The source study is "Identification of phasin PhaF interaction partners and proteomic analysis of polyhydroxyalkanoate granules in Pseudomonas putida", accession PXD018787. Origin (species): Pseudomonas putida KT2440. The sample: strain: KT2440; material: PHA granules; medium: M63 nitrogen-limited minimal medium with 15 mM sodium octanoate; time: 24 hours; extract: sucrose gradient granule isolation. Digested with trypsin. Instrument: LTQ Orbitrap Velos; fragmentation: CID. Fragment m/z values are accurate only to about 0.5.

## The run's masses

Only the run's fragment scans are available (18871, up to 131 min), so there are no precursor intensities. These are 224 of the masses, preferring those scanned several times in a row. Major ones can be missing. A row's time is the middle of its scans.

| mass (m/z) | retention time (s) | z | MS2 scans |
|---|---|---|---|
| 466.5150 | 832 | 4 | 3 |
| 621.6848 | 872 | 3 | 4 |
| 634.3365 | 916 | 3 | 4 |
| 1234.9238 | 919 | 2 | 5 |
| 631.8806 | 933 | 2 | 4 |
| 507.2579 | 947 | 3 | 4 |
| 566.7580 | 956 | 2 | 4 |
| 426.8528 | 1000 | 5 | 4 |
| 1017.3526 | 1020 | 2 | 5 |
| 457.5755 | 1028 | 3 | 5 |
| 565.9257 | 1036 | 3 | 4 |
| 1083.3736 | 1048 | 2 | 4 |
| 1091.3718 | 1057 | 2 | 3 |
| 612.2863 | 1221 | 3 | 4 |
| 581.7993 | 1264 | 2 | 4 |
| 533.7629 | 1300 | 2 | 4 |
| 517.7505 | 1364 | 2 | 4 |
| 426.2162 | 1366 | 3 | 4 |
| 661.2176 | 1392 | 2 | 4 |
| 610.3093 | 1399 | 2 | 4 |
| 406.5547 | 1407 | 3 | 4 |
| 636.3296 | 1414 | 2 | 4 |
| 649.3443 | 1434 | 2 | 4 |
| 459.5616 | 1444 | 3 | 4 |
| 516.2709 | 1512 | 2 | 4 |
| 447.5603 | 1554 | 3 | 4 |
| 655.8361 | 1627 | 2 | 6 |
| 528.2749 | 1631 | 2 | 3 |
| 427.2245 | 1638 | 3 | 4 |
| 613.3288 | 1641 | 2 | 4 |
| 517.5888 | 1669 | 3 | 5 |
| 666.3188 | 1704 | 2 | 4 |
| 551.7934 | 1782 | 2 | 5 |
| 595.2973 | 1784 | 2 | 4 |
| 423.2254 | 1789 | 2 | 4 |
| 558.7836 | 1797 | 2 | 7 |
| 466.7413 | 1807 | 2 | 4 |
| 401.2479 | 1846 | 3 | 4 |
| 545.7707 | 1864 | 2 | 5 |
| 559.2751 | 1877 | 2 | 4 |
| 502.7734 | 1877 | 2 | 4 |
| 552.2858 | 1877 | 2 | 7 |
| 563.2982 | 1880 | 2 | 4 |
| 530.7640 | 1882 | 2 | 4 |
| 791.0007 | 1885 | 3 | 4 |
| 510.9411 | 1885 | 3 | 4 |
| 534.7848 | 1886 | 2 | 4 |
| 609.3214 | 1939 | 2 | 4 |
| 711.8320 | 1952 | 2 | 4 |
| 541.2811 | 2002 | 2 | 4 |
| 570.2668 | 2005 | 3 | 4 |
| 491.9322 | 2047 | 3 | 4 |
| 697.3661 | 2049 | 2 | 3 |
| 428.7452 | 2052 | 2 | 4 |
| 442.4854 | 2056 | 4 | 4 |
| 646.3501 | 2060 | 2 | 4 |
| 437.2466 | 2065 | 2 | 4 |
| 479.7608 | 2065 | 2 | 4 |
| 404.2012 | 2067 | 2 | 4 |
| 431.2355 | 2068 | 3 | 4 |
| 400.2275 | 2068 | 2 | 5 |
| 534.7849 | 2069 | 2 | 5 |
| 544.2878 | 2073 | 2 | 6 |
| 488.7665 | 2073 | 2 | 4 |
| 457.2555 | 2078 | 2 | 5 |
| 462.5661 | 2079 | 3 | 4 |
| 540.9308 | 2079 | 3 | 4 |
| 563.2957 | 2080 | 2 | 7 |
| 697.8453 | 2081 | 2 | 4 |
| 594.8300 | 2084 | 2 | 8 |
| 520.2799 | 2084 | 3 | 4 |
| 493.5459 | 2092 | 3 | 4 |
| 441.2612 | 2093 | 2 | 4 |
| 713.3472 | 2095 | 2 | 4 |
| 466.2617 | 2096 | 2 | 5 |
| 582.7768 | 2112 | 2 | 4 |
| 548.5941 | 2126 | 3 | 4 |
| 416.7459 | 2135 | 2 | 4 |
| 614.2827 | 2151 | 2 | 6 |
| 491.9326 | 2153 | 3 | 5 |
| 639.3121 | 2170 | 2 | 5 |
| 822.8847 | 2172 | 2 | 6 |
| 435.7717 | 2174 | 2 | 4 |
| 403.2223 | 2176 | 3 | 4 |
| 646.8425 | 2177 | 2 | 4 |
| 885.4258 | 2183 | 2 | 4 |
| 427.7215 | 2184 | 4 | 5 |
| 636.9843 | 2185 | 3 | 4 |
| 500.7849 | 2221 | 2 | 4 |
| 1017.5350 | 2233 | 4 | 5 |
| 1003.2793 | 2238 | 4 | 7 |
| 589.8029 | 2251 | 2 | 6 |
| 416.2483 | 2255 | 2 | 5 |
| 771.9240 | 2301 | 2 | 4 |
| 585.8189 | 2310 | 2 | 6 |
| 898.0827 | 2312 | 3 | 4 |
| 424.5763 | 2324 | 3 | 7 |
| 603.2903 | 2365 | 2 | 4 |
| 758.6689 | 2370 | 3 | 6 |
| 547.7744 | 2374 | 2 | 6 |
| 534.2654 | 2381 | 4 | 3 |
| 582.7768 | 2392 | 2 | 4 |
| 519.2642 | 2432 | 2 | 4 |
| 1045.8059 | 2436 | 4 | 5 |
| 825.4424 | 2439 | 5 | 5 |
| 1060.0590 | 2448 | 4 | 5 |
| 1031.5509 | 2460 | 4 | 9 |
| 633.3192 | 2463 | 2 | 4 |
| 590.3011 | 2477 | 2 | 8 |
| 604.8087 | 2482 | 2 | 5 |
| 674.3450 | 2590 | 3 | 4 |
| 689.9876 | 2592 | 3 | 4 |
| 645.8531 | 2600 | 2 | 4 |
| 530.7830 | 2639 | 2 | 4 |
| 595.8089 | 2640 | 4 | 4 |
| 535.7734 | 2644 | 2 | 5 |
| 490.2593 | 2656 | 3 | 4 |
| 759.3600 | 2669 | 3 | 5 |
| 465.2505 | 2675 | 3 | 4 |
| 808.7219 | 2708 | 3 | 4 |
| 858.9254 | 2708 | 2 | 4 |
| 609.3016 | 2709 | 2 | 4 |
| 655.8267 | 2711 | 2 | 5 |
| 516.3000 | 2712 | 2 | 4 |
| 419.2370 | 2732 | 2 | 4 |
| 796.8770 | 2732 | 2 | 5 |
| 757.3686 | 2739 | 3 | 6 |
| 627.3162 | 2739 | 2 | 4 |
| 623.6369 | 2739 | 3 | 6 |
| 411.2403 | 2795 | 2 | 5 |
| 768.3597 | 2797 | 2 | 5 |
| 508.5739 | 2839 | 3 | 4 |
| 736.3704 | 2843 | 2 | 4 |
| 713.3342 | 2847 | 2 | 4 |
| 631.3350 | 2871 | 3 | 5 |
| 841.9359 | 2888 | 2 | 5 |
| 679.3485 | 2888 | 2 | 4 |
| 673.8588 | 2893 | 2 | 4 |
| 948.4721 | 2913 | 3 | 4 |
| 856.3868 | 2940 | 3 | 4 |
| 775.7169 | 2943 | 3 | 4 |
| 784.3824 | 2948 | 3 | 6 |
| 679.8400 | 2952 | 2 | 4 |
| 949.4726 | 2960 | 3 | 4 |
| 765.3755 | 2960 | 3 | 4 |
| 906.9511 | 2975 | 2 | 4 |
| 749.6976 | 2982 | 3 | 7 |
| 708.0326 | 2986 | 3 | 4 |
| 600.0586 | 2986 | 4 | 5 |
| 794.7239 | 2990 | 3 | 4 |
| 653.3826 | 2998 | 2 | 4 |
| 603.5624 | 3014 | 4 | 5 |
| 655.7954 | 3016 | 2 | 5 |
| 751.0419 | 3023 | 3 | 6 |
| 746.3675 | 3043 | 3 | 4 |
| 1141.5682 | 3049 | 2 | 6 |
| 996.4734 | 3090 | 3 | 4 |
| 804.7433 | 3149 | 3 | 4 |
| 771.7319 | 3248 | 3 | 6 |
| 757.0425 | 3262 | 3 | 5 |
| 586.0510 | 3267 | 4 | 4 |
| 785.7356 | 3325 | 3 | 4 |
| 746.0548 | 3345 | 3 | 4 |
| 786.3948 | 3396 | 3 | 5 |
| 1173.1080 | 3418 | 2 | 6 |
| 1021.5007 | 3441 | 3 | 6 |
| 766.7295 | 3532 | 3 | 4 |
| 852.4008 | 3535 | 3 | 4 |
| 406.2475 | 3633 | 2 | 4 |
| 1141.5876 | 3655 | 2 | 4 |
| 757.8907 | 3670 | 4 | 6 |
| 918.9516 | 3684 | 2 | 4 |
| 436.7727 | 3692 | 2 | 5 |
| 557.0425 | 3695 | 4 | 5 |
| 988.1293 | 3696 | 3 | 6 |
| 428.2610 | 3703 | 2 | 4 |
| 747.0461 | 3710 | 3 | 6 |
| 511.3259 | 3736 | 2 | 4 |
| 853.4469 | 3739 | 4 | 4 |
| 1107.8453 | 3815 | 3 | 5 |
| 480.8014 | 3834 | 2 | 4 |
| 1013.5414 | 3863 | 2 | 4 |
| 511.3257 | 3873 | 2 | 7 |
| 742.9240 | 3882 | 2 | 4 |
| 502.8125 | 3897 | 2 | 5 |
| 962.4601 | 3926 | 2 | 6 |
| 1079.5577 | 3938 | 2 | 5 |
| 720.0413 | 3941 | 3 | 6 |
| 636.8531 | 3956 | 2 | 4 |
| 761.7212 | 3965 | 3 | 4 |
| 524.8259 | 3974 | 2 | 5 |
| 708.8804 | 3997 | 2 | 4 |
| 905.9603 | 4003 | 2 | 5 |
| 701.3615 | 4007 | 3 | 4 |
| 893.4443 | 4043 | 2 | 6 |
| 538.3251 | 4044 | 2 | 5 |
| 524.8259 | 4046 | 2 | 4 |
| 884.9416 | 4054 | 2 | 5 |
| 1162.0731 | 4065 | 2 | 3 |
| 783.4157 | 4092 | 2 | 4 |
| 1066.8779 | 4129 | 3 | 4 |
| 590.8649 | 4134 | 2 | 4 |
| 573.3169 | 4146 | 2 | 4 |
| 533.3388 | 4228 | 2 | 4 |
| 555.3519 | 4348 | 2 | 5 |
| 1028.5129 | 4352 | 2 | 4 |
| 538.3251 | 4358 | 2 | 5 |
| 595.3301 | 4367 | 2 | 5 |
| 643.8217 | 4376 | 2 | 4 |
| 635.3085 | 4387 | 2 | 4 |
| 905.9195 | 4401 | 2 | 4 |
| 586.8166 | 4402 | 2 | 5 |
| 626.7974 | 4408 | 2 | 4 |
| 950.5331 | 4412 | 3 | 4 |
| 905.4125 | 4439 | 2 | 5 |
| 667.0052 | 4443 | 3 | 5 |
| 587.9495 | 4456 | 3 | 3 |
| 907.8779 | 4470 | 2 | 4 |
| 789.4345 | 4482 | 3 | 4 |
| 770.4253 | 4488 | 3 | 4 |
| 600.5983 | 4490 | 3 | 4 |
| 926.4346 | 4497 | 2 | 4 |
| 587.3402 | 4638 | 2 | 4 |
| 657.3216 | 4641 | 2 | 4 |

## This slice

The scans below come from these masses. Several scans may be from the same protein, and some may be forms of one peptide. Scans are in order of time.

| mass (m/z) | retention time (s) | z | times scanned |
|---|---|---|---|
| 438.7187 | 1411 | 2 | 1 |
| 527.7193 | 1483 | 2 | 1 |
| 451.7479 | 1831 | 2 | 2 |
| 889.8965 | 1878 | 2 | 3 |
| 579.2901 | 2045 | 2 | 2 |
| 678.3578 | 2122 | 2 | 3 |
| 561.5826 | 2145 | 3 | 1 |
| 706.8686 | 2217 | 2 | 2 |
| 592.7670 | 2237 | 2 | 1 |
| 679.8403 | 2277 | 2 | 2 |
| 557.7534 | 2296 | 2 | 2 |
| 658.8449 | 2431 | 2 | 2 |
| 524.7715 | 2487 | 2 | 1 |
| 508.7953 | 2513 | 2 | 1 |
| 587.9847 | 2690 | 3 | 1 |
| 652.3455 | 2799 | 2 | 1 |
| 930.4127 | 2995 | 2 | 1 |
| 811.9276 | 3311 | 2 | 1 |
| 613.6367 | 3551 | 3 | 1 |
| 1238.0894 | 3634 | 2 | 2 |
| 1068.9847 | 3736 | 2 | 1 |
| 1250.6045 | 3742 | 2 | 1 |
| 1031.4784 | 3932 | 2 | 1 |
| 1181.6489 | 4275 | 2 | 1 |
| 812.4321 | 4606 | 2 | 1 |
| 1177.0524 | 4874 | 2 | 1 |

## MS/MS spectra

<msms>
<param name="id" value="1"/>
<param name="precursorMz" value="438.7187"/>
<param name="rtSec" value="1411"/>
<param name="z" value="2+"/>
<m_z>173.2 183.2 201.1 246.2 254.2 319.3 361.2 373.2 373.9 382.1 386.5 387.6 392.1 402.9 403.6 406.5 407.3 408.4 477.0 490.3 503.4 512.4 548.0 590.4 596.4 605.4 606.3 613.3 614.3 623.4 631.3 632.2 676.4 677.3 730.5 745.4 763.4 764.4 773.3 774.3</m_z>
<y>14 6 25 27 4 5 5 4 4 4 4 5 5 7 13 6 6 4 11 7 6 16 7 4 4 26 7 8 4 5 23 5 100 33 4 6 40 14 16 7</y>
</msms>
Candidate: LSADEDVK
Conf.: high
Alternatives: none
Protein: Agglutination protein (tolC, Q88EE6)
Fragment assignments:
a(2)	173.2
b(2)-18	183.2
b(2)	201.1
y(2)	246.2
b(3)-18	254.2
y(3)	361.2
y(4)	490.3
y(5)	605.4
y(5) isotope	606.3
b(6)-18	613.3
b(6)-18 isotope	614.3
b(6)	631.3
b(6) isotope	632.2
y(6)	676.4
y(6) isotope	677.3
b(7)	730.5
y(7)-18	745.4
y(7)	763.4
y(7) isotope	764.4

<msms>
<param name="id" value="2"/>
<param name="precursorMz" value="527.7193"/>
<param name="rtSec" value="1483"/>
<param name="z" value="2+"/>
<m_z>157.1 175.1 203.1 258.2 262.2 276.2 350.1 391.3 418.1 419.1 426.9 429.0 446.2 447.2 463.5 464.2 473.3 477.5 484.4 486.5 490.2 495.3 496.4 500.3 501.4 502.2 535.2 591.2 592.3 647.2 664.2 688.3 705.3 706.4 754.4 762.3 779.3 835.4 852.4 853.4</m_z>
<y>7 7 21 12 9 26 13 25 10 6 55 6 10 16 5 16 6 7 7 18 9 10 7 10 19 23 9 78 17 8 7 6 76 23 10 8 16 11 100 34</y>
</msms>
Candidate: SDFNAEDEK
Conf.: high
Alternatives: none
Protein: Basic-amino-acid specific porin OprD (oprD, Q88NK1)
Fragment assignments:
a(2)	175.1
b(2)	203.1
y(2)-18	258.2
y(2)	276.2
b(3)	350.1
y(3)	391.3
y(7)^2	426.9
b(4)-18	446.2
b(4)-17	447.2
b(4)	464.2
y(8)^2	484.4
y(4)-18	502.2
b(5)	535.2
y(5)	591.2
y(5) isotope	592.3
b(6)-17	647.2
b(6)	664.2
y(6)-17	688.3
y(6)	705.3
y(6) isotope	706.4
b(7)-17	762.3
b(7)	779.3
y(7)-17	835.4
y(7)	852.4
y(7) isotope	853.4

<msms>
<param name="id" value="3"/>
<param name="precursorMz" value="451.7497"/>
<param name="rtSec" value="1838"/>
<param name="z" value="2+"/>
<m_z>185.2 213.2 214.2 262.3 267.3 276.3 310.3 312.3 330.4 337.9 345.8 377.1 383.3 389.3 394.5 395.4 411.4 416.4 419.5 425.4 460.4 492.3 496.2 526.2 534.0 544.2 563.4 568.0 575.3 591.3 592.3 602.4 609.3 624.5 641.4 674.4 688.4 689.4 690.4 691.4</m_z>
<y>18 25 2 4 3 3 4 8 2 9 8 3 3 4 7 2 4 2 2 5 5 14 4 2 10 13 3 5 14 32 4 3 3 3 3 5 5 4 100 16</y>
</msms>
Candidate: LVVVDDSR
Conf.: high
Alternatives: none
Protein: Hydrolase, alpha/beta fold family (PP_4540, Q88EC6)
Fragment assignments:
a(2)	185.2
b(2)	213.2
y(2)	262.3
b(3)	312.3
y(6)^2	345.8
y(3)	377.1
a(4)	383.3
b(4)	411.4
y(4)	492.3
y(5)	591.3
y(5) isotope	592.3
b(6)	641.4
y(6)	690.4
y(6) isotope	691.4

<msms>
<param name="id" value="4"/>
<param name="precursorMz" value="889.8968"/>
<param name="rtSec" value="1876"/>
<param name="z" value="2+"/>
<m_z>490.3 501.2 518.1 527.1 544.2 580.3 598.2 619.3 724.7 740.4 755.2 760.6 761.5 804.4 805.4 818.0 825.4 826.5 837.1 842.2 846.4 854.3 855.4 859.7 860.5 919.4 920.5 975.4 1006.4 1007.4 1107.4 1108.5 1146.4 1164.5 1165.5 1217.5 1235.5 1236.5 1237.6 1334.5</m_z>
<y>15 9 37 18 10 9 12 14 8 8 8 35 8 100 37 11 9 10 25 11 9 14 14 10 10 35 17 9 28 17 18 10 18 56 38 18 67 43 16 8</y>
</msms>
Candidate: GSDANVAGTSN(+0.98)GKEWER
Conf.: high
Alternatives: none
Protein: Basic-amino-acid specific porin OprD (oprD, Q88NK1)
Fragment assignments:
y(3)	490.3
b(6)-17	527.1
b(6)	544.2
b(7)-17	598.2
y(4)	619.3
b(9)-18	755.2
y(14)^2	760.6
y(6)	804.4
y(6) isotope	805.4
y(15)^2	818.0
y(7)	919.4
y(7) isotope	920.5
b(11)	975.4
y(8)	1006.4
y(8) isotope	1007.4
y(9)	1107.4
y(9) isotope	1108.5
y(10)	1164.5
y(10) isotope	1165.5
y(11)-18	1217.5
y(11)	1235.5
y(11) isotope	1236.5
y(12)	1334.5

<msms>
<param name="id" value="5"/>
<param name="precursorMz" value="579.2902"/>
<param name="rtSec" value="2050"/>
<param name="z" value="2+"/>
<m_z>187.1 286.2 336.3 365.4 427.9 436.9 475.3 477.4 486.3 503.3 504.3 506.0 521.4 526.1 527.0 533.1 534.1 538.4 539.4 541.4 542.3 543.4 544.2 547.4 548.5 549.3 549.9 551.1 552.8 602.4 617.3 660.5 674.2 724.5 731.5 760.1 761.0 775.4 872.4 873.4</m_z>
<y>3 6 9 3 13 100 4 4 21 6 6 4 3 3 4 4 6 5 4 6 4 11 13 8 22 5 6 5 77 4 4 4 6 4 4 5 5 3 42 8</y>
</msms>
Candidate: GEVPGTLEEAR
Conf.: high
Alternatives: none
Protein: Agglutination protein (tolC, Q88EE6)
Fragment assignments:
b(2)	187.1
b(3)	286.2
b(4)-18	365.4
y(8)-18^2	427.9
y(8)^2	436.9
y(4)-18 or y(9)^2	486.3
y(4)	504.3
b(6)	541.4
y(5)	617.3
y(7)	775.4
y(8)	872.4
y(8) isotope	873.4

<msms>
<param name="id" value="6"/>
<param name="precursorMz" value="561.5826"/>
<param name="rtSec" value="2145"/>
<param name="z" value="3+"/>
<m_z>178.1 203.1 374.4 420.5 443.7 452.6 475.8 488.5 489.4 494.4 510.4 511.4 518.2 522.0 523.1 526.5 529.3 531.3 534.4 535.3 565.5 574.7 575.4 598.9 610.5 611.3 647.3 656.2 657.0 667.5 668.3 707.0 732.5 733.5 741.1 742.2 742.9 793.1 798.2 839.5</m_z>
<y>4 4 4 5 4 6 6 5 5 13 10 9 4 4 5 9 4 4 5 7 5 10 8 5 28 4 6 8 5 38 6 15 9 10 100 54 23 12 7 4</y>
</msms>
Compared with scan 2, this peptide measures about 628.30 Da heavier. Recurring here: scan 2's b(2) and b(5). Shifted by that mass, divided by the ion's charge: that scan's y(7)^2 to 741.1 (y(12)^2 here).
Candidate: SDFNAEDEKSWQAR
Conf.: high
Alternatives: none
Protein: Basic-amino-acid specific porin OprD (oprD, Q88NK1)
Fragment assignments:
b(2)	203.1
y(3)	374.4
y(12)^3	494.4
b(5)-17	518.2
b(5)	535.3
y(9)^2	574.7
y(10)^2	610.5
y(11)^2	667.5
y(12)^2	741.1

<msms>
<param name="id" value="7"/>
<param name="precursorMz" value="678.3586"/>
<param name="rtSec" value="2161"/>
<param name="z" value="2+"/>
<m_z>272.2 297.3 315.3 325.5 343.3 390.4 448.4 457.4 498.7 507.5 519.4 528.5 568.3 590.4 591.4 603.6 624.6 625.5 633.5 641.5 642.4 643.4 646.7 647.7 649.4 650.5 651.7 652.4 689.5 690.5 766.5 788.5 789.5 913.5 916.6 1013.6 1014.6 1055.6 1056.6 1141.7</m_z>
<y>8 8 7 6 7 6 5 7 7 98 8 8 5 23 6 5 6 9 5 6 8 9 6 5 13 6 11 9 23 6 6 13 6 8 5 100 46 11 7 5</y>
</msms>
Candidate: VDGAPQVVAEGVSK
Conf.: high
Alternatives: none
Protein: Large ribosomal subunit protein bL12 (rplL, P0A157)
Fragment assignments:
b(3)	272.2
b(4)	343.3
y(4)	390.4
y(10)^2	507.5
y(5)	519.4
b(6)	568.3
y(6)	590.4
y(6) isotope	591.4
b(7)-18	649.4
y(7)	689.5
y(7) isotope	690.5
b(8)	766.5
y(8)	788.5
y(8) isotope	789.5
y(9)	916.6
y(10)	1013.6
y(10) isotope	1014.6
y(12)	1141.7

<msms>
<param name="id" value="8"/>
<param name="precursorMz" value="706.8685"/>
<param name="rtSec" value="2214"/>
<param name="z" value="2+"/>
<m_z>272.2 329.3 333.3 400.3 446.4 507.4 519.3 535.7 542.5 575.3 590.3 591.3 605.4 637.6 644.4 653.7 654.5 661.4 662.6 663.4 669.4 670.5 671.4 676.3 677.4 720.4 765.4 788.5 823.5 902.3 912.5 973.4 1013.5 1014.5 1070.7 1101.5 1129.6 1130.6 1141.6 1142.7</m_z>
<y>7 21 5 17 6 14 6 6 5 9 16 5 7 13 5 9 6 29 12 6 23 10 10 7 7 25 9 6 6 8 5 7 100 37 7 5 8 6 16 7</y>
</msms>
Against scan 7, this peptide measures about 57.02 Da heavier. Shared peaks include scan 7's y(5), y(6), y(8), y(10), y(10)^2 and y(12). Shifted by that mass: that scan's b(3) to 329.3, b(4) to 400.3, b(8) to 823.5.
Candidate: (+57.02)-VDGAPQVVAEGVSK
Conf.: low
Alternatives: VD(+57.02)GAPQVVAEGVSK (very low)
Protein: Large ribosomal subunit protein bL12 (rplL, P0A157), if the peptide is right
Fragment assignments (first sequence):
b(2)	272.2
b(3)	329.3
y(3)	333.3
b(4)	400.3
y(10)^2	507.4
y(5)	519.3
y(6)	590.3
y(6) isotope	591.3
y(8)	788.5
b(8)	823.5
y(10)	1013.5
y(10) isotope	1014.5
y(12)	1141.6
y(12) isotope	1142.7

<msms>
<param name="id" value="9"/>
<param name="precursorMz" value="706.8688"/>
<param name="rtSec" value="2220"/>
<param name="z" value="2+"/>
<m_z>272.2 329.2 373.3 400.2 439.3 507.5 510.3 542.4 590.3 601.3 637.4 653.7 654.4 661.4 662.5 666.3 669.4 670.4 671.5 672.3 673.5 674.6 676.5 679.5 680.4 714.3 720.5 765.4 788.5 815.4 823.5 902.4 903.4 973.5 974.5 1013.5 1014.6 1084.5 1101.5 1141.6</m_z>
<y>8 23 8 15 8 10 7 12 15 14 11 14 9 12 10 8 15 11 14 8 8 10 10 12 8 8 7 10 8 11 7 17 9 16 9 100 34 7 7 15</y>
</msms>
Candidate: (+57.02)-VDGAPQVVAEGVSK
Conf.: very low
Alternatives: VD(+57.02)GAPQVVAEGVSK (very low)
Protein: Large ribosomal subunit protein bL12 (rplL, P0A157), if the peptide is right
Fragment assignments (first sequence):
b(2)	272.2
b(3)	329.2
y(4)-17	373.3
b(4)	400.2
y(10)^2	507.5
y(6)	590.3
y(7)-18	671.5
y(8)	788.5
b(8)	823.5
y(10)	1013.5
y(10) isotope	1014.6
y(11)	1084.5
y(12)	1141.6

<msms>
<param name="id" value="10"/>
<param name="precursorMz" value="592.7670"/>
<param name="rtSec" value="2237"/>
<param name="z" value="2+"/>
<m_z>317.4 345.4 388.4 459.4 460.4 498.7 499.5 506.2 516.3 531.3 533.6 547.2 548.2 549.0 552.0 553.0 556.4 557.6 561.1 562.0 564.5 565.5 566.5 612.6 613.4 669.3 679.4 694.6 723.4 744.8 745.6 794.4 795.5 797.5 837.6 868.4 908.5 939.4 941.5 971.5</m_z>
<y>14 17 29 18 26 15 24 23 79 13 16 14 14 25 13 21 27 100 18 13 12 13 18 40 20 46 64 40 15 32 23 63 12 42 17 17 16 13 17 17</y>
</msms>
Candidate: GADFDYGAAAAR
Conf.: high
Alternatives: none
Protein: ATP synthase epsilon chain (atpC, Q88BX5)
Fragment assignments:
y(4)	388.4
y(5)	459.4
b(5)	506.2
y(6)	516.3
y(11)^2	564.5
b(6)	669.3
y(7)	679.4
y(8)	794.4
y(8) isotope	795.5
b(8)	797.5
b(9)	868.4
b(10)	939.4
y(9)	941.5

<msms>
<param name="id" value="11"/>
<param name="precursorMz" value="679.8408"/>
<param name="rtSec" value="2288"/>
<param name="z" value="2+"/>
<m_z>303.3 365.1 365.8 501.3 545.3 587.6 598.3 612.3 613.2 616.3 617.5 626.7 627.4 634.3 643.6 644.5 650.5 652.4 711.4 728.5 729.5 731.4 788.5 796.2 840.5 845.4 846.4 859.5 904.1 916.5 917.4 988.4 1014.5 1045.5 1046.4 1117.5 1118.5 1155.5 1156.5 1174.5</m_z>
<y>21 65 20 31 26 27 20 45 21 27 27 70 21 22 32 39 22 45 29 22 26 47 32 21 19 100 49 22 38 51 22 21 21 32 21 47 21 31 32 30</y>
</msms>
Candidate: SAFHATQALEQR
Conf.: medium
Alternatives: none
Protein: Sensory box protein (PP_1154, Q88NQ1), if the peptide is right
Fragment assignments:
y(2)	303.3
y(4)	545.3
y(5)-18	598.3
y(5)	616.3
y(11)-18^2	627.4
y(7)	845.4
y(7) isotope	846.4
y(8)	916.5
y(8) isotope	917.4

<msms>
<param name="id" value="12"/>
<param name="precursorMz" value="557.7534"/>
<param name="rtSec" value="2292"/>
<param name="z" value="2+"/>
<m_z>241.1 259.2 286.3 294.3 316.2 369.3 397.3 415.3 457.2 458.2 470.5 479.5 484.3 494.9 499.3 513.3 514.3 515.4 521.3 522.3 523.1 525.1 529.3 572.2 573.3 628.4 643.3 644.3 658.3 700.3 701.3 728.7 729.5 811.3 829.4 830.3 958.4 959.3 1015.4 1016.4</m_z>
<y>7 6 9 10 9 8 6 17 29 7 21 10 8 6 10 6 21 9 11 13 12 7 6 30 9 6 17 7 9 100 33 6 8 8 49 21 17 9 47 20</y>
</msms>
Candidate: unknown

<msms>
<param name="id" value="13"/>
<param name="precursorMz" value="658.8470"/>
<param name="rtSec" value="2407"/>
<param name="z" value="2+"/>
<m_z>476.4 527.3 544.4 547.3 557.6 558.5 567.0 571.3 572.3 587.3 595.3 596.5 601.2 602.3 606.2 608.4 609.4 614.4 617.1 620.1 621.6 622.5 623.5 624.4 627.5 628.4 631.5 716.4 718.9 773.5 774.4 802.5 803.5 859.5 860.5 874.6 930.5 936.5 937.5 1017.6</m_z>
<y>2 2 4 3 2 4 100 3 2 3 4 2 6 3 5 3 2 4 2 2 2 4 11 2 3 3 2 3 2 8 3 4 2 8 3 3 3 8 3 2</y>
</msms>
Candidate: ALPVYGDGQQIR
Conf.: high
Alternatives: none
Protein: dTDP-glucose 4,6-dehydratase (rffG, Q88LZ1)
Fragment assignments:
y(10)^2	567.0
y(11)^2	623.5
y(8)	936.5
y(8) isotope	937.5
y(9)-18	1017.6

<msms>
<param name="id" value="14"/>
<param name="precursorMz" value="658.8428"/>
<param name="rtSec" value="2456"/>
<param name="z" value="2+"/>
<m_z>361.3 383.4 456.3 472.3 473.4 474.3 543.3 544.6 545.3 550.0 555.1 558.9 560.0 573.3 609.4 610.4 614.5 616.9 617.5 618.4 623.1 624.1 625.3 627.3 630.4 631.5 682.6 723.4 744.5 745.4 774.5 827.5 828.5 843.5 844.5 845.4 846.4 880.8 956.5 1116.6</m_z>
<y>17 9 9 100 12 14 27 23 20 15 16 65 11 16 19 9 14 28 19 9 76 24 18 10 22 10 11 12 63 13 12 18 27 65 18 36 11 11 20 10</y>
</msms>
Candidate: SLC(+57.02)IVNSAPEVK
Conf.: high
Alternatives: none
Protein: Hydrolase, alpha/beta fold family (PP_4540, Q88EC6)
Fragment assignments:
b(3)	361.3
b(4)-18	456.3
y(4)	472.3
y(4) isotope	473.4
b(4)	474.3
y(5)	543.3
a(5)	545.3
y(10)^2	558.9
b(5)	573.3
y(6)	630.4
y(6) isotope	631.5
y(7)	744.5
y(7) isotope	745.4
b(7)	774.5
b(8)-18	827.5
b(8)-17	828.5
y(8)	843.5
y(8) isotope	844.5
b(8)	845.4
b(8) isotope	846.4
y(9)	956.5
y(10)	1116.6

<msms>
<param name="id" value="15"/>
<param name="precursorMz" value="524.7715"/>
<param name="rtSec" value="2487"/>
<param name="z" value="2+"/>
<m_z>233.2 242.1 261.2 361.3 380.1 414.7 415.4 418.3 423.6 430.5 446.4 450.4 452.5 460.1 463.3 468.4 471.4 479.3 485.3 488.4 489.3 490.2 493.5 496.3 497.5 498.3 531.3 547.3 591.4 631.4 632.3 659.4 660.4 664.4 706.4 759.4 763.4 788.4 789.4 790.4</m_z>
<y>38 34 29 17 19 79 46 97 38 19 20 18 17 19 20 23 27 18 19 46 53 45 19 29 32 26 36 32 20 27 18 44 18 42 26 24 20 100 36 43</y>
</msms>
Candidate: LFEQLGGER
Conf.: fairly high
Alternatives: none
Protein: Lipase (PP_2083, Q88L52)
Fragment assignments:
a(2)	233.2
b(2)	261.2
y(3)	361.3
y(4)	418.3
y(8)^2	468.4
y(5)	531.3
b(5)	631.4
y(6)	659.4
y(6) isotope	660.4
y(7)	788.4
y(7) isotope	789.4

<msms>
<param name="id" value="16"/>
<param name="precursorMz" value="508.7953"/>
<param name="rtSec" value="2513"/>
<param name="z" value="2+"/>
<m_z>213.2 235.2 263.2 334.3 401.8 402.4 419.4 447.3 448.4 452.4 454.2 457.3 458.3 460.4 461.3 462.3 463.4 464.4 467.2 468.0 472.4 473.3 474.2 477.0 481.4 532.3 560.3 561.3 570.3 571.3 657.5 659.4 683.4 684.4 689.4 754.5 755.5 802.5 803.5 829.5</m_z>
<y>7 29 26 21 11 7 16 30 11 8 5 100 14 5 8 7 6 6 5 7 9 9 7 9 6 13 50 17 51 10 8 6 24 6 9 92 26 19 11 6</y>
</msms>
Candidate: YVALIPNAR
Conf.: high
Alternatives: none
Protein: Hydrolase, alpha/beta fold family (PP_4540, Q88EC6)
Fragment assignments:
a(2)	235.2
b(2)	263.2
b(3)	334.3
b(4)	447.3
b(4) isotope	448.4
y(4)	457.3
y(4) isotope	458.3
b(5)	560.3
b(5) isotope	561.3
y(5)	570.3
y(5) isotope	571.3
b(6)	657.5
y(6)	683.4
y(6) isotope	684.4
y(7)	754.5
y(7) isotope	755.5

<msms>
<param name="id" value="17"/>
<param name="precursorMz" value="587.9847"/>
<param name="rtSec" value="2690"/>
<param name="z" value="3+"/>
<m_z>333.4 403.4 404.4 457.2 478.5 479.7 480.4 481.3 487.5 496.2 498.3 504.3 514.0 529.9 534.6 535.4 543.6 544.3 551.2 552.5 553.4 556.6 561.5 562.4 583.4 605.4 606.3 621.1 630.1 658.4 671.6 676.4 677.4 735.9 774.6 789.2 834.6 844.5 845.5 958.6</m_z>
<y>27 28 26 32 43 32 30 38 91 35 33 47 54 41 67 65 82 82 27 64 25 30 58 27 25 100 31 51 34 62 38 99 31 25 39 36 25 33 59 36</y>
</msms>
Candidate: QHISLPPEALATTEVR
Conf.: fairly high
Alternatives: none
Protein: Agglutination protein (tolC, Q88EE6)
Fragment assignments:
y(3)	403.4
b(9)^2	487.5
y(4)	504.3
y(11)-18^2	583.4
y(5)	605.4
y(5) isotope	606.3
b(12)^2	630.1
y(6) or b(6)	676.4
b(14)-18^2	735.9

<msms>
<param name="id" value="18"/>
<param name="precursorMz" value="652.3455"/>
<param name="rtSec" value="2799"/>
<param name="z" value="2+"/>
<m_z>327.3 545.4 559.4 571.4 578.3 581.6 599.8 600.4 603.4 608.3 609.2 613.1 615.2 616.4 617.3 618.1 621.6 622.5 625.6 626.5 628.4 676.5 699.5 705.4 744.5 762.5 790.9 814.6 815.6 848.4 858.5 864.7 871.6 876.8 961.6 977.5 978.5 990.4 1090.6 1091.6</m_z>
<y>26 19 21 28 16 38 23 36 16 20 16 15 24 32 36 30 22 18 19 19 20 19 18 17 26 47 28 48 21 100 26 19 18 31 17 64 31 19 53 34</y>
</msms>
Candidate: NVIYDAGPDVLK
Conf.: high
Alternatives: none
Protein: Uncharacterized protein (PP_5488, A0A140FW42)
Fragment assignments:
b(3)	327.3
y(5)	571.4
y(6)	628.4
y(7)	699.5
a(7)	705.4
y(8)	814.6
y(8) isotope	815.6
y(9)	977.5
y(9) isotope	978.5
y(10)	1090.6
y(10) isotope	1091.6

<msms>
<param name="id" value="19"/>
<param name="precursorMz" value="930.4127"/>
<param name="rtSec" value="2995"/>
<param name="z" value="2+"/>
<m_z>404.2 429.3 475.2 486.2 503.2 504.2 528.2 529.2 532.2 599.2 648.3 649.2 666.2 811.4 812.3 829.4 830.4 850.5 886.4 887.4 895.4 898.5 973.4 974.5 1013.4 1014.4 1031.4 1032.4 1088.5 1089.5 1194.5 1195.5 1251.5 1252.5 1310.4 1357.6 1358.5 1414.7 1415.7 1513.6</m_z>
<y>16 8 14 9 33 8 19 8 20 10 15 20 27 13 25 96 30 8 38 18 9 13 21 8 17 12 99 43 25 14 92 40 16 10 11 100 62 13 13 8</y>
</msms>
Candidate: (+57.02)-SSDGVYYDSPSIDELR
Conf.: very low
Alternatives: SSD(+57.02)GVYYDSPSIDELR (very low)
Protein: Basic-amino-acid specific porin OprD (oprD, Q88NK1), if the peptide is right
Fragment assignments (first sequence):
b(4)	404.2
a(5)	475.2
b(5)	503.2
b(5) isotope	504.2
y(4)	532.2
b(6)-18	648.3
b(6)-17	649.2
b(6)	666.2
y(7)-18 or b(7)-18	811.4
b(7)-17 or y(7)-17	812.3
y(7)	829.4
y(7) isotope	830.4
y(8)-18	898.5
b(9)-18	1013.4
b(9)-18 isotope	1014.4
y(9) or b(9)	1031.4
y(10)	1194.5
y(10) isotope	1195.5
b(12)-18	1310.4
y(11)	1357.6
y(11) isotope	1358.5
y(13)	1513.6

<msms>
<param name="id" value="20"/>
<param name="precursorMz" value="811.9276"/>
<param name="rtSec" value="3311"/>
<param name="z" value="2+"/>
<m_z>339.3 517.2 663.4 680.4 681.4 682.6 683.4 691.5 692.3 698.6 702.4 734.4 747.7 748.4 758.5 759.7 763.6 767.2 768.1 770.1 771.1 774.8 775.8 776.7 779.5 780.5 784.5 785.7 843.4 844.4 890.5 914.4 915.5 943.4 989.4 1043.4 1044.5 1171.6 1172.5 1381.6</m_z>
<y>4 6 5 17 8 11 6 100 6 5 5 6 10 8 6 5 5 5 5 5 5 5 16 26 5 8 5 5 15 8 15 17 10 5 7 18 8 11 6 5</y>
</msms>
Candidate: AGLPLQEAYYQTLR
Conf.: high
Alternatives: none
Protein: Multidrug efflux transporter, RND family (PP_2019, Q88LB6)
Fragment assignments:
b(4)	339.3
y(4)	517.2
y(5)-17	663.4
y(5)	680.4
y(5) isotope	681.4
y(11)-18^2	682.6
y(11)^2	691.5
y(12)^2	747.7
y(13)^2	776.7
b(8)	780.5
y(6)	843.4
y(6) isotope	844.4
y(7)	914.4
y(7) isotope	915.5
b(9)	943.4
y(8)	1043.4
y(8) isotope	1044.5
y(9)	1171.6
y(9) isotope	1172.5
y(11)	1381.6

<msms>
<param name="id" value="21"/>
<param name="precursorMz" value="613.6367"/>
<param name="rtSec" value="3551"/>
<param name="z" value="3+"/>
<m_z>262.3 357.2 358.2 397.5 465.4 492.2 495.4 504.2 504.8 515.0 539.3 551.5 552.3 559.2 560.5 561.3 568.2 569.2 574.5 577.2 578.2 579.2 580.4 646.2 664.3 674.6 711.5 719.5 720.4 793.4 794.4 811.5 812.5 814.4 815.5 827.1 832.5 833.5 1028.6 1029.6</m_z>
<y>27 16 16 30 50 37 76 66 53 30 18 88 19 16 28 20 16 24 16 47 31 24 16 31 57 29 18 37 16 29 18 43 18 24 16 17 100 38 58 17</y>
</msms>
Candidate: VGDQFTALPVFATDDSR
Conf.: fairly high
Alternatives: none
Protein: Basic-amino-acid specific porin OprD (oprD, Q88NK1)
Fragment assignments:
y(2)	262.3
b(9)^2	465.4
y(4)	492.2
y(9)^2	504.2
b(10)^2	515.0
y(6)	664.3
b(13)^2	674.6
y(13)-18^2	711.5
b(7)	719.5
y(7)-18	793.4
y(7)-18 isotope	794.4
y(7)	811.5
y(7) isotope	812.5
b(8)-18	814.4
b(8)-18 isotope	815.5
b(8)	832.5
b(8) isotope	833.5
b(10)	1028.6
b(10) isotope	1029.6

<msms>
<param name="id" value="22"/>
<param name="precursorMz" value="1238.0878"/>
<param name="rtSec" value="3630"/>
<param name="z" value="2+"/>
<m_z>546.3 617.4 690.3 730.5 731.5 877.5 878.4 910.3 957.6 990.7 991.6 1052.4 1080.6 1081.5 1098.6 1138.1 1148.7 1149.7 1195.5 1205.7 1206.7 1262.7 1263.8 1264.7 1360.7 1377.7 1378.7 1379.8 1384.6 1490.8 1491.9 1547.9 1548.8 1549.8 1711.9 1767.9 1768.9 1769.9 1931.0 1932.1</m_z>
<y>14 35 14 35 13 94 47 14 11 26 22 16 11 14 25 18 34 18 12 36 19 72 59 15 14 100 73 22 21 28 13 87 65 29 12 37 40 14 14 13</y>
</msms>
Candidate: VTGDGDYGYGIDGGGTIFLANSVAR
Conf.: high
Alternatives: none
Protein: Basic-amino-acid specific porin OprD (oprD, Q88NK1)
Fragment assignments:
y(5)	546.3
y(6)	617.4
b(7)-18	690.3
y(7)	730.5
y(7) isotope	731.5
y(8)	877.5
y(8) isotope	878.4
b(9)-18	910.3
y(9)	990.7
y(21)^2	1052.4
b(11)-18	1080.6
b(11)-17	1081.5
b(11)	1098.6
y(23)^2	1138.1
y(11)	1148.7
y(11) isotope	1149.7
b(12)-18	1195.5
y(12)	1205.7
y(12) isotope	1206.7
y(13)	1262.7
y(13) isotope	1263.8
y(14)-17	1360.7
y(14)	1377.7
y(14) isotope	1378.7
b(15)	1384.6
y(15)	1490.8
y(15) isotope	1491.9
y(16)	1547.9
y(16) isotope	1548.8
y(18)	1767.9
y(18) isotope	1768.9
y(19)	1931.0
y(19) isotope	1932.1

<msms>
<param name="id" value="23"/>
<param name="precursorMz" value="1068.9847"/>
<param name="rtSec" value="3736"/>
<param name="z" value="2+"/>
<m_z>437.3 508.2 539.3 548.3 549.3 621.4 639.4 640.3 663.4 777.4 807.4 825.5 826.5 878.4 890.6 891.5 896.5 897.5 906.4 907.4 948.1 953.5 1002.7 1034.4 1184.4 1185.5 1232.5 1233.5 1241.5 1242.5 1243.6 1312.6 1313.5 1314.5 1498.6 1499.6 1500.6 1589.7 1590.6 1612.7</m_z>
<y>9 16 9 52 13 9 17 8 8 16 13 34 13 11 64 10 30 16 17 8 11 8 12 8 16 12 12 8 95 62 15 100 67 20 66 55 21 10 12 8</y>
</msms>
Candidate: ELDPALWAGDYENDPEFR
Conf.: fairly high
Alternatives: none
Protein: Acyltransferase (PP_0332, Q88R02)
Fragment assignments:
b(4)-18	437.3
b(5)-18	508.2
y(4)	548.3
y(4) isotope	549.3
b(6)-18	621.4
b(6)	639.4
b(6) isotope	640.3
y(5)	663.4
y(6)	777.4
b(7)-18	807.4
b(7)	825.5
b(7) isotope	826.5
b(8)-18	878.4
y(15)^2	890.6
b(8)	896.5
b(8) isotope	897.5
y(7)	906.4
y(7) isotope	907.4
y(16)^2	948.1
b(9)	953.5
y(9)	1184.4
y(9) isotope	1185.5
y(10)	1241.5
y(10) isotope	1242.5
y(11)	1312.6
y(11) isotope	1313.5
y(12)	1498.6
y(12) isotope	1499.6
b(14)	1589.7
b(14) isotope	1590.6

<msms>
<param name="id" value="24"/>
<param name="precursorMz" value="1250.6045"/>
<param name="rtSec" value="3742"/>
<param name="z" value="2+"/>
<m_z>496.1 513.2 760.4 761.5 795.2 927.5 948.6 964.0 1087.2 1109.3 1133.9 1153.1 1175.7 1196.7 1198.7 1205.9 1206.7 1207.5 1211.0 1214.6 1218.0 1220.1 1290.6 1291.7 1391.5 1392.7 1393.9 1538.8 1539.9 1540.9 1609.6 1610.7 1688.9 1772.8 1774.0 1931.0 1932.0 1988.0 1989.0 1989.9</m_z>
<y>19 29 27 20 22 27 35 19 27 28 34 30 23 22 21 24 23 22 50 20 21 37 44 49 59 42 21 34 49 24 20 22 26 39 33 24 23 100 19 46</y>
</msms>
Candidate: EANVVGGTYAFTDNLSTSLYYSK
Conf.: fairly high
Alternatives: none
Protein: Basic-amino-acid specific porin OprD (oprD, Q88NK1)
Fragment assignments:
b(5)-17	496.1
b(5)	513.2
y(6)	760.4
y(8)	948.6
b(11)	1109.3
y(10)	1175.7
y(11)	1290.6
y(12)	1391.5
y(13)	1538.8
y(14)	1609.6
y(14) isotope	1610.7
y(15)	1772.8
y(15) isotope	1774.0
y(17)	1931.0
y(17) isotope	1932.0
y(18)	1988.0
y(18) isotope	1989.0

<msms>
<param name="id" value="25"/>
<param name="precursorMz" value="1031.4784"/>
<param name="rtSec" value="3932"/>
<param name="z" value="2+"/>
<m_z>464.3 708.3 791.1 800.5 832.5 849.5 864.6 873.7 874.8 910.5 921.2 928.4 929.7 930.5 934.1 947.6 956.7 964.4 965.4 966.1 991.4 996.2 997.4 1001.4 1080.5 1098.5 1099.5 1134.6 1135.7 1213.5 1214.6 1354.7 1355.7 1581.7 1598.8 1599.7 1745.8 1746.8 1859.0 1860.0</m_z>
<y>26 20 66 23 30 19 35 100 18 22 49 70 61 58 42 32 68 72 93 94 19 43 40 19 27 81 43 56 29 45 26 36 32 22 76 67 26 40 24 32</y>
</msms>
Relative to scan 22, the neutral mass is about 413.22 Da lighter. The peaks in common include scan 22's b(11). Shifted by that mass: scan 22's y(8) to 464.3 (y(4) here), y(13) to 849.5 (y(9) here), y(14) to 964.4 (y(10) here), y(16) to 1134.6 (y(12) here), y(18) to 1354.7 (y(14) here).
Candidate: VTGDGDYGYGIDGGGTIFLAN
Conf.: fairly high
Alternatives: none
Protein: Basic-amino-acid specific porin OprD (oprD, Q88NK1)
Fragment assignments:
y(4)	464.3
b(7)	708.3
y(9)-17	832.5
y(9)	849.5
b(9)-18	910.5
b(9)	928.4
y(10)	964.4
b(11)-18	1080.5
b(11)	1098.5
b(11) isotope	1099.5
y(12)	1134.6
y(12) isotope	1135.7
b(12)	1213.5
b(12) isotope	1214.6
y(14)	1354.7
y(14) isotope	1355.7
b(17)-17	1581.7
b(17)	1598.8
b(17) isotope	1599.7
b(18)	1745.8
b(19)	1859.0
b(19) isotope	1860.0

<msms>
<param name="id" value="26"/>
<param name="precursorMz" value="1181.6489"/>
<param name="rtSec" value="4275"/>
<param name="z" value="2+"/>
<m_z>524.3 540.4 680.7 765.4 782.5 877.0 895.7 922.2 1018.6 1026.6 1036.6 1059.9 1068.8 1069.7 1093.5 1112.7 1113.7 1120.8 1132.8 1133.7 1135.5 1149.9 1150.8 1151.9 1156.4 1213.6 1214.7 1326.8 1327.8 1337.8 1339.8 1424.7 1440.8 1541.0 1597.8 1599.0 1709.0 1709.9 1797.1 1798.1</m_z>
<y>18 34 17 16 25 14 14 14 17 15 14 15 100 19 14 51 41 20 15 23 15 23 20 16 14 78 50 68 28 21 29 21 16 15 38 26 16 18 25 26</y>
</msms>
Candidate: LLPEIAQGTLITSNEIEGLTLH
Conf.: fairly high
Alternatives: none
Protein: Basic-amino-acid specific porin OprD (oprD, Q88NK1)
Fragment assignments:
y(5)	540.4
b(7)	765.4
y(7)	782.5
a(9)	895.7
b(10)-18	1018.6
b(10)	1036.6
y(20)-18^2	1059.9
y(20)^2	1068.8
y(10)	1112.7
y(10) isotope	1113.7
b(11)-17	1132.8
b(11)	1149.9
b(11) isotope	1150.8
y(11)	1213.6
y(11) isotope	1214.7
y(12)	1326.8
y(12) isotope	1327.8
b(13)	1337.8
y(14)	1541.0
y(15)	1597.8
y(15) isotope	1599.0
y(16)-17	1709.0
y(16)-17 isotope	1709.9
y(17)	1797.1
y(17) isotope	1798.1

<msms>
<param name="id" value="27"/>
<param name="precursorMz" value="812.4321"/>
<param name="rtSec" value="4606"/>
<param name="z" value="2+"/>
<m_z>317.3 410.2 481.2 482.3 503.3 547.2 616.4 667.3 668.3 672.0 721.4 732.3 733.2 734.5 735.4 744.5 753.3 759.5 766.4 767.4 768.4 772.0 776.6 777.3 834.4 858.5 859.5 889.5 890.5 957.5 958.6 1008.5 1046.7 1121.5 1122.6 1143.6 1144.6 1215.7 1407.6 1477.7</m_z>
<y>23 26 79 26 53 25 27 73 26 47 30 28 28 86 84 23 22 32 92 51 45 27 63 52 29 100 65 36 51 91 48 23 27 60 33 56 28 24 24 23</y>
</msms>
Candidate: (-17.03)-QAVQAWVNQLWVAK
Conf.: high
Alternatives: none
Protein: Acyltransferase (PP_0332, Q88R02)
Fragment assignments:
y(3)	317.3
b(4)	410.2
b(5)	481.2
b(5) isotope	482.3
y(4)	503.3
y(5)	616.4
b(6)	667.3
b(6) isotope	668.3
y(11)^2	672.0
y(12)^2	721.4
y(6)	744.5
b(7)	766.4
b(7) isotope	767.4
y(7)	858.5
y(7) isotope	859.5
y(8)	957.5
y(8) isotope	958.6
b(9)	1008.5
b(10)	1121.5
b(10) isotope	1122.6
y(9)	1143.6
y(9) isotope	1144.6
b(13)	1477.7

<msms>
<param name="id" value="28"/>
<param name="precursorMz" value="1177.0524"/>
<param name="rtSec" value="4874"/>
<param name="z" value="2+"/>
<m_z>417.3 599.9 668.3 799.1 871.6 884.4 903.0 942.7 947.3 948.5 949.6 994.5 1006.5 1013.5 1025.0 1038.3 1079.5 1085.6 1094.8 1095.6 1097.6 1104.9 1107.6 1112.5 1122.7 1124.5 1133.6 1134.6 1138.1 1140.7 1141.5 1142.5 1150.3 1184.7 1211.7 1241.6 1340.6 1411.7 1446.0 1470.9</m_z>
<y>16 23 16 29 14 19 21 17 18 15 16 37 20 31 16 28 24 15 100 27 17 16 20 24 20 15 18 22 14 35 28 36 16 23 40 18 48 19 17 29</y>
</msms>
Candidate: ALAENNLDTAEVDLADAEANFF
Conf.: low
Alternatives: none
Protein: Agglutination protein (tolC, Q88EE6), if the peptide is right
Fragment assignments:
y(8)	884.4
b(10)	1013.5
y(10)	1112.5
b(11)-18	1124.5
b(11)	1142.5
y(11)	1211.7
b(12)	1241.6
y(12)	1340.6
y(13)	1411.7

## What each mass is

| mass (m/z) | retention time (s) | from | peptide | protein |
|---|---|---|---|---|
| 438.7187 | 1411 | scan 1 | LSADEDVK | tolC |
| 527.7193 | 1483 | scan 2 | SDFNAEDEK | oprD |
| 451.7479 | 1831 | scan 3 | LVVVDDSR | Hydrolase, alpha/beta fold family (Q88EC6) |
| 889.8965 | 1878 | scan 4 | GSDANVAGTSN(+0.98)GKEWER | oprD |
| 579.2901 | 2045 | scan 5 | GEVPGTLEEAR | tolC |
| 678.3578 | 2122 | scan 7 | VDGAPQVVAEGVSK | rplL |
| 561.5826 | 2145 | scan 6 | SDFNAEDEKSWQAR | oprD |
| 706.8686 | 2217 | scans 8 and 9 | (+57.02)-VDGAPQVVAEGVSK (uncertain) | rplL, if the peptide is right |
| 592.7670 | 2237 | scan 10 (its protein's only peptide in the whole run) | GADFDYGAAAAR | atpC (rests on one peptide) |
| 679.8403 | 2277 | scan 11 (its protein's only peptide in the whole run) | SAFHATQALEQR (uncertain) | Sensory box protein (Q88NQ1), if the peptide is right (rests on one peptide) |
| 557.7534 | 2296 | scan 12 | unassigned | - |
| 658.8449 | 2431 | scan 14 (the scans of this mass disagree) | SLC(+57.02)IVNSAPEVK | Hydrolase, alpha/beta fold family (Q88EC6) |
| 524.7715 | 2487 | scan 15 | LFEQLGGER | Lipase (Q88L52) |
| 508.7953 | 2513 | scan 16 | YVALIPNAR | Hydrolase, alpha/beta fold family (Q88EC6) |
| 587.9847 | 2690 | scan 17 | QHISLPPEALATTEVR | tolC |
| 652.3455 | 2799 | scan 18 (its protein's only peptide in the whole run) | NVIYDAGPDVLK | Uncharacterized protein (A0A140FW42) (rests on one peptide) |
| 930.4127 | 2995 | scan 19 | (+57.02)-SSDGVYYDSPSIDELR (only a guess) | oprD, if the peptide is right |
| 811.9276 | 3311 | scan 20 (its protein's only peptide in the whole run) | AGLPLQEAYYQTLR | Multidrug efflux transporter, RND family (Q88LB6) (rests on one peptide) |
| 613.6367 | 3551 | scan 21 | VGDQFTALPVFATDDSR | oprD |
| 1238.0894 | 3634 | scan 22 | VTGDGDYGYGIDGGGTIFLANSVAR | oprD |
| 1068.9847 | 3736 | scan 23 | ELDPALWAGDYENDPEFR | Acyltransferase (Q88R02) |
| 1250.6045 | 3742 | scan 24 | EANVVGGTYAFTDNLSTSLYYSK | oprD |
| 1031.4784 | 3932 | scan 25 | VTGDGDYGYGIDGGGTIFLAN | oprD |
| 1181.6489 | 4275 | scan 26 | LLPEIAQGTLITSNEIEGLTLH | oprD |
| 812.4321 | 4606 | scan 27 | (-17.03)-QAVQAWVNQLWVAK | Acyltransferase (Q88R02) |
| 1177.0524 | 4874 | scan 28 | ALAENNLDTAEVDLADAEANFF (uncertain) | tolC, if the peptide is right |

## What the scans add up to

- Scans 1, 5 and 17: 3 peptides of Agglutination protein (tolC, Q88EE6). These scans cover residues 47-54, 231-241 and 428-443 of its 452 residues. Scan 28 may belong here too.
- Scans 2, 4, 6, 21, 22, 24, 25 and 26: 8 peptides of Basic-amino-acid specific porin OprD (oprD, Q88NK1). These scans cover residues 137-175, 197-219, 293-331 and 353-369 of its 421 residues. Scan 19 may belong here too.
- Scans 3, 14 and 16: 3 peptides of Hydrolase, alpha/beta fold family (PP_4540, Q88EC6). These scans cover residues 112-123 and 222-238 of its 270 residues.
- Scans 23 and 27: 2 peptides of Acyltransferase (PP_0332, Q88R02). These scans cover residues 252-283 of its 295 residues.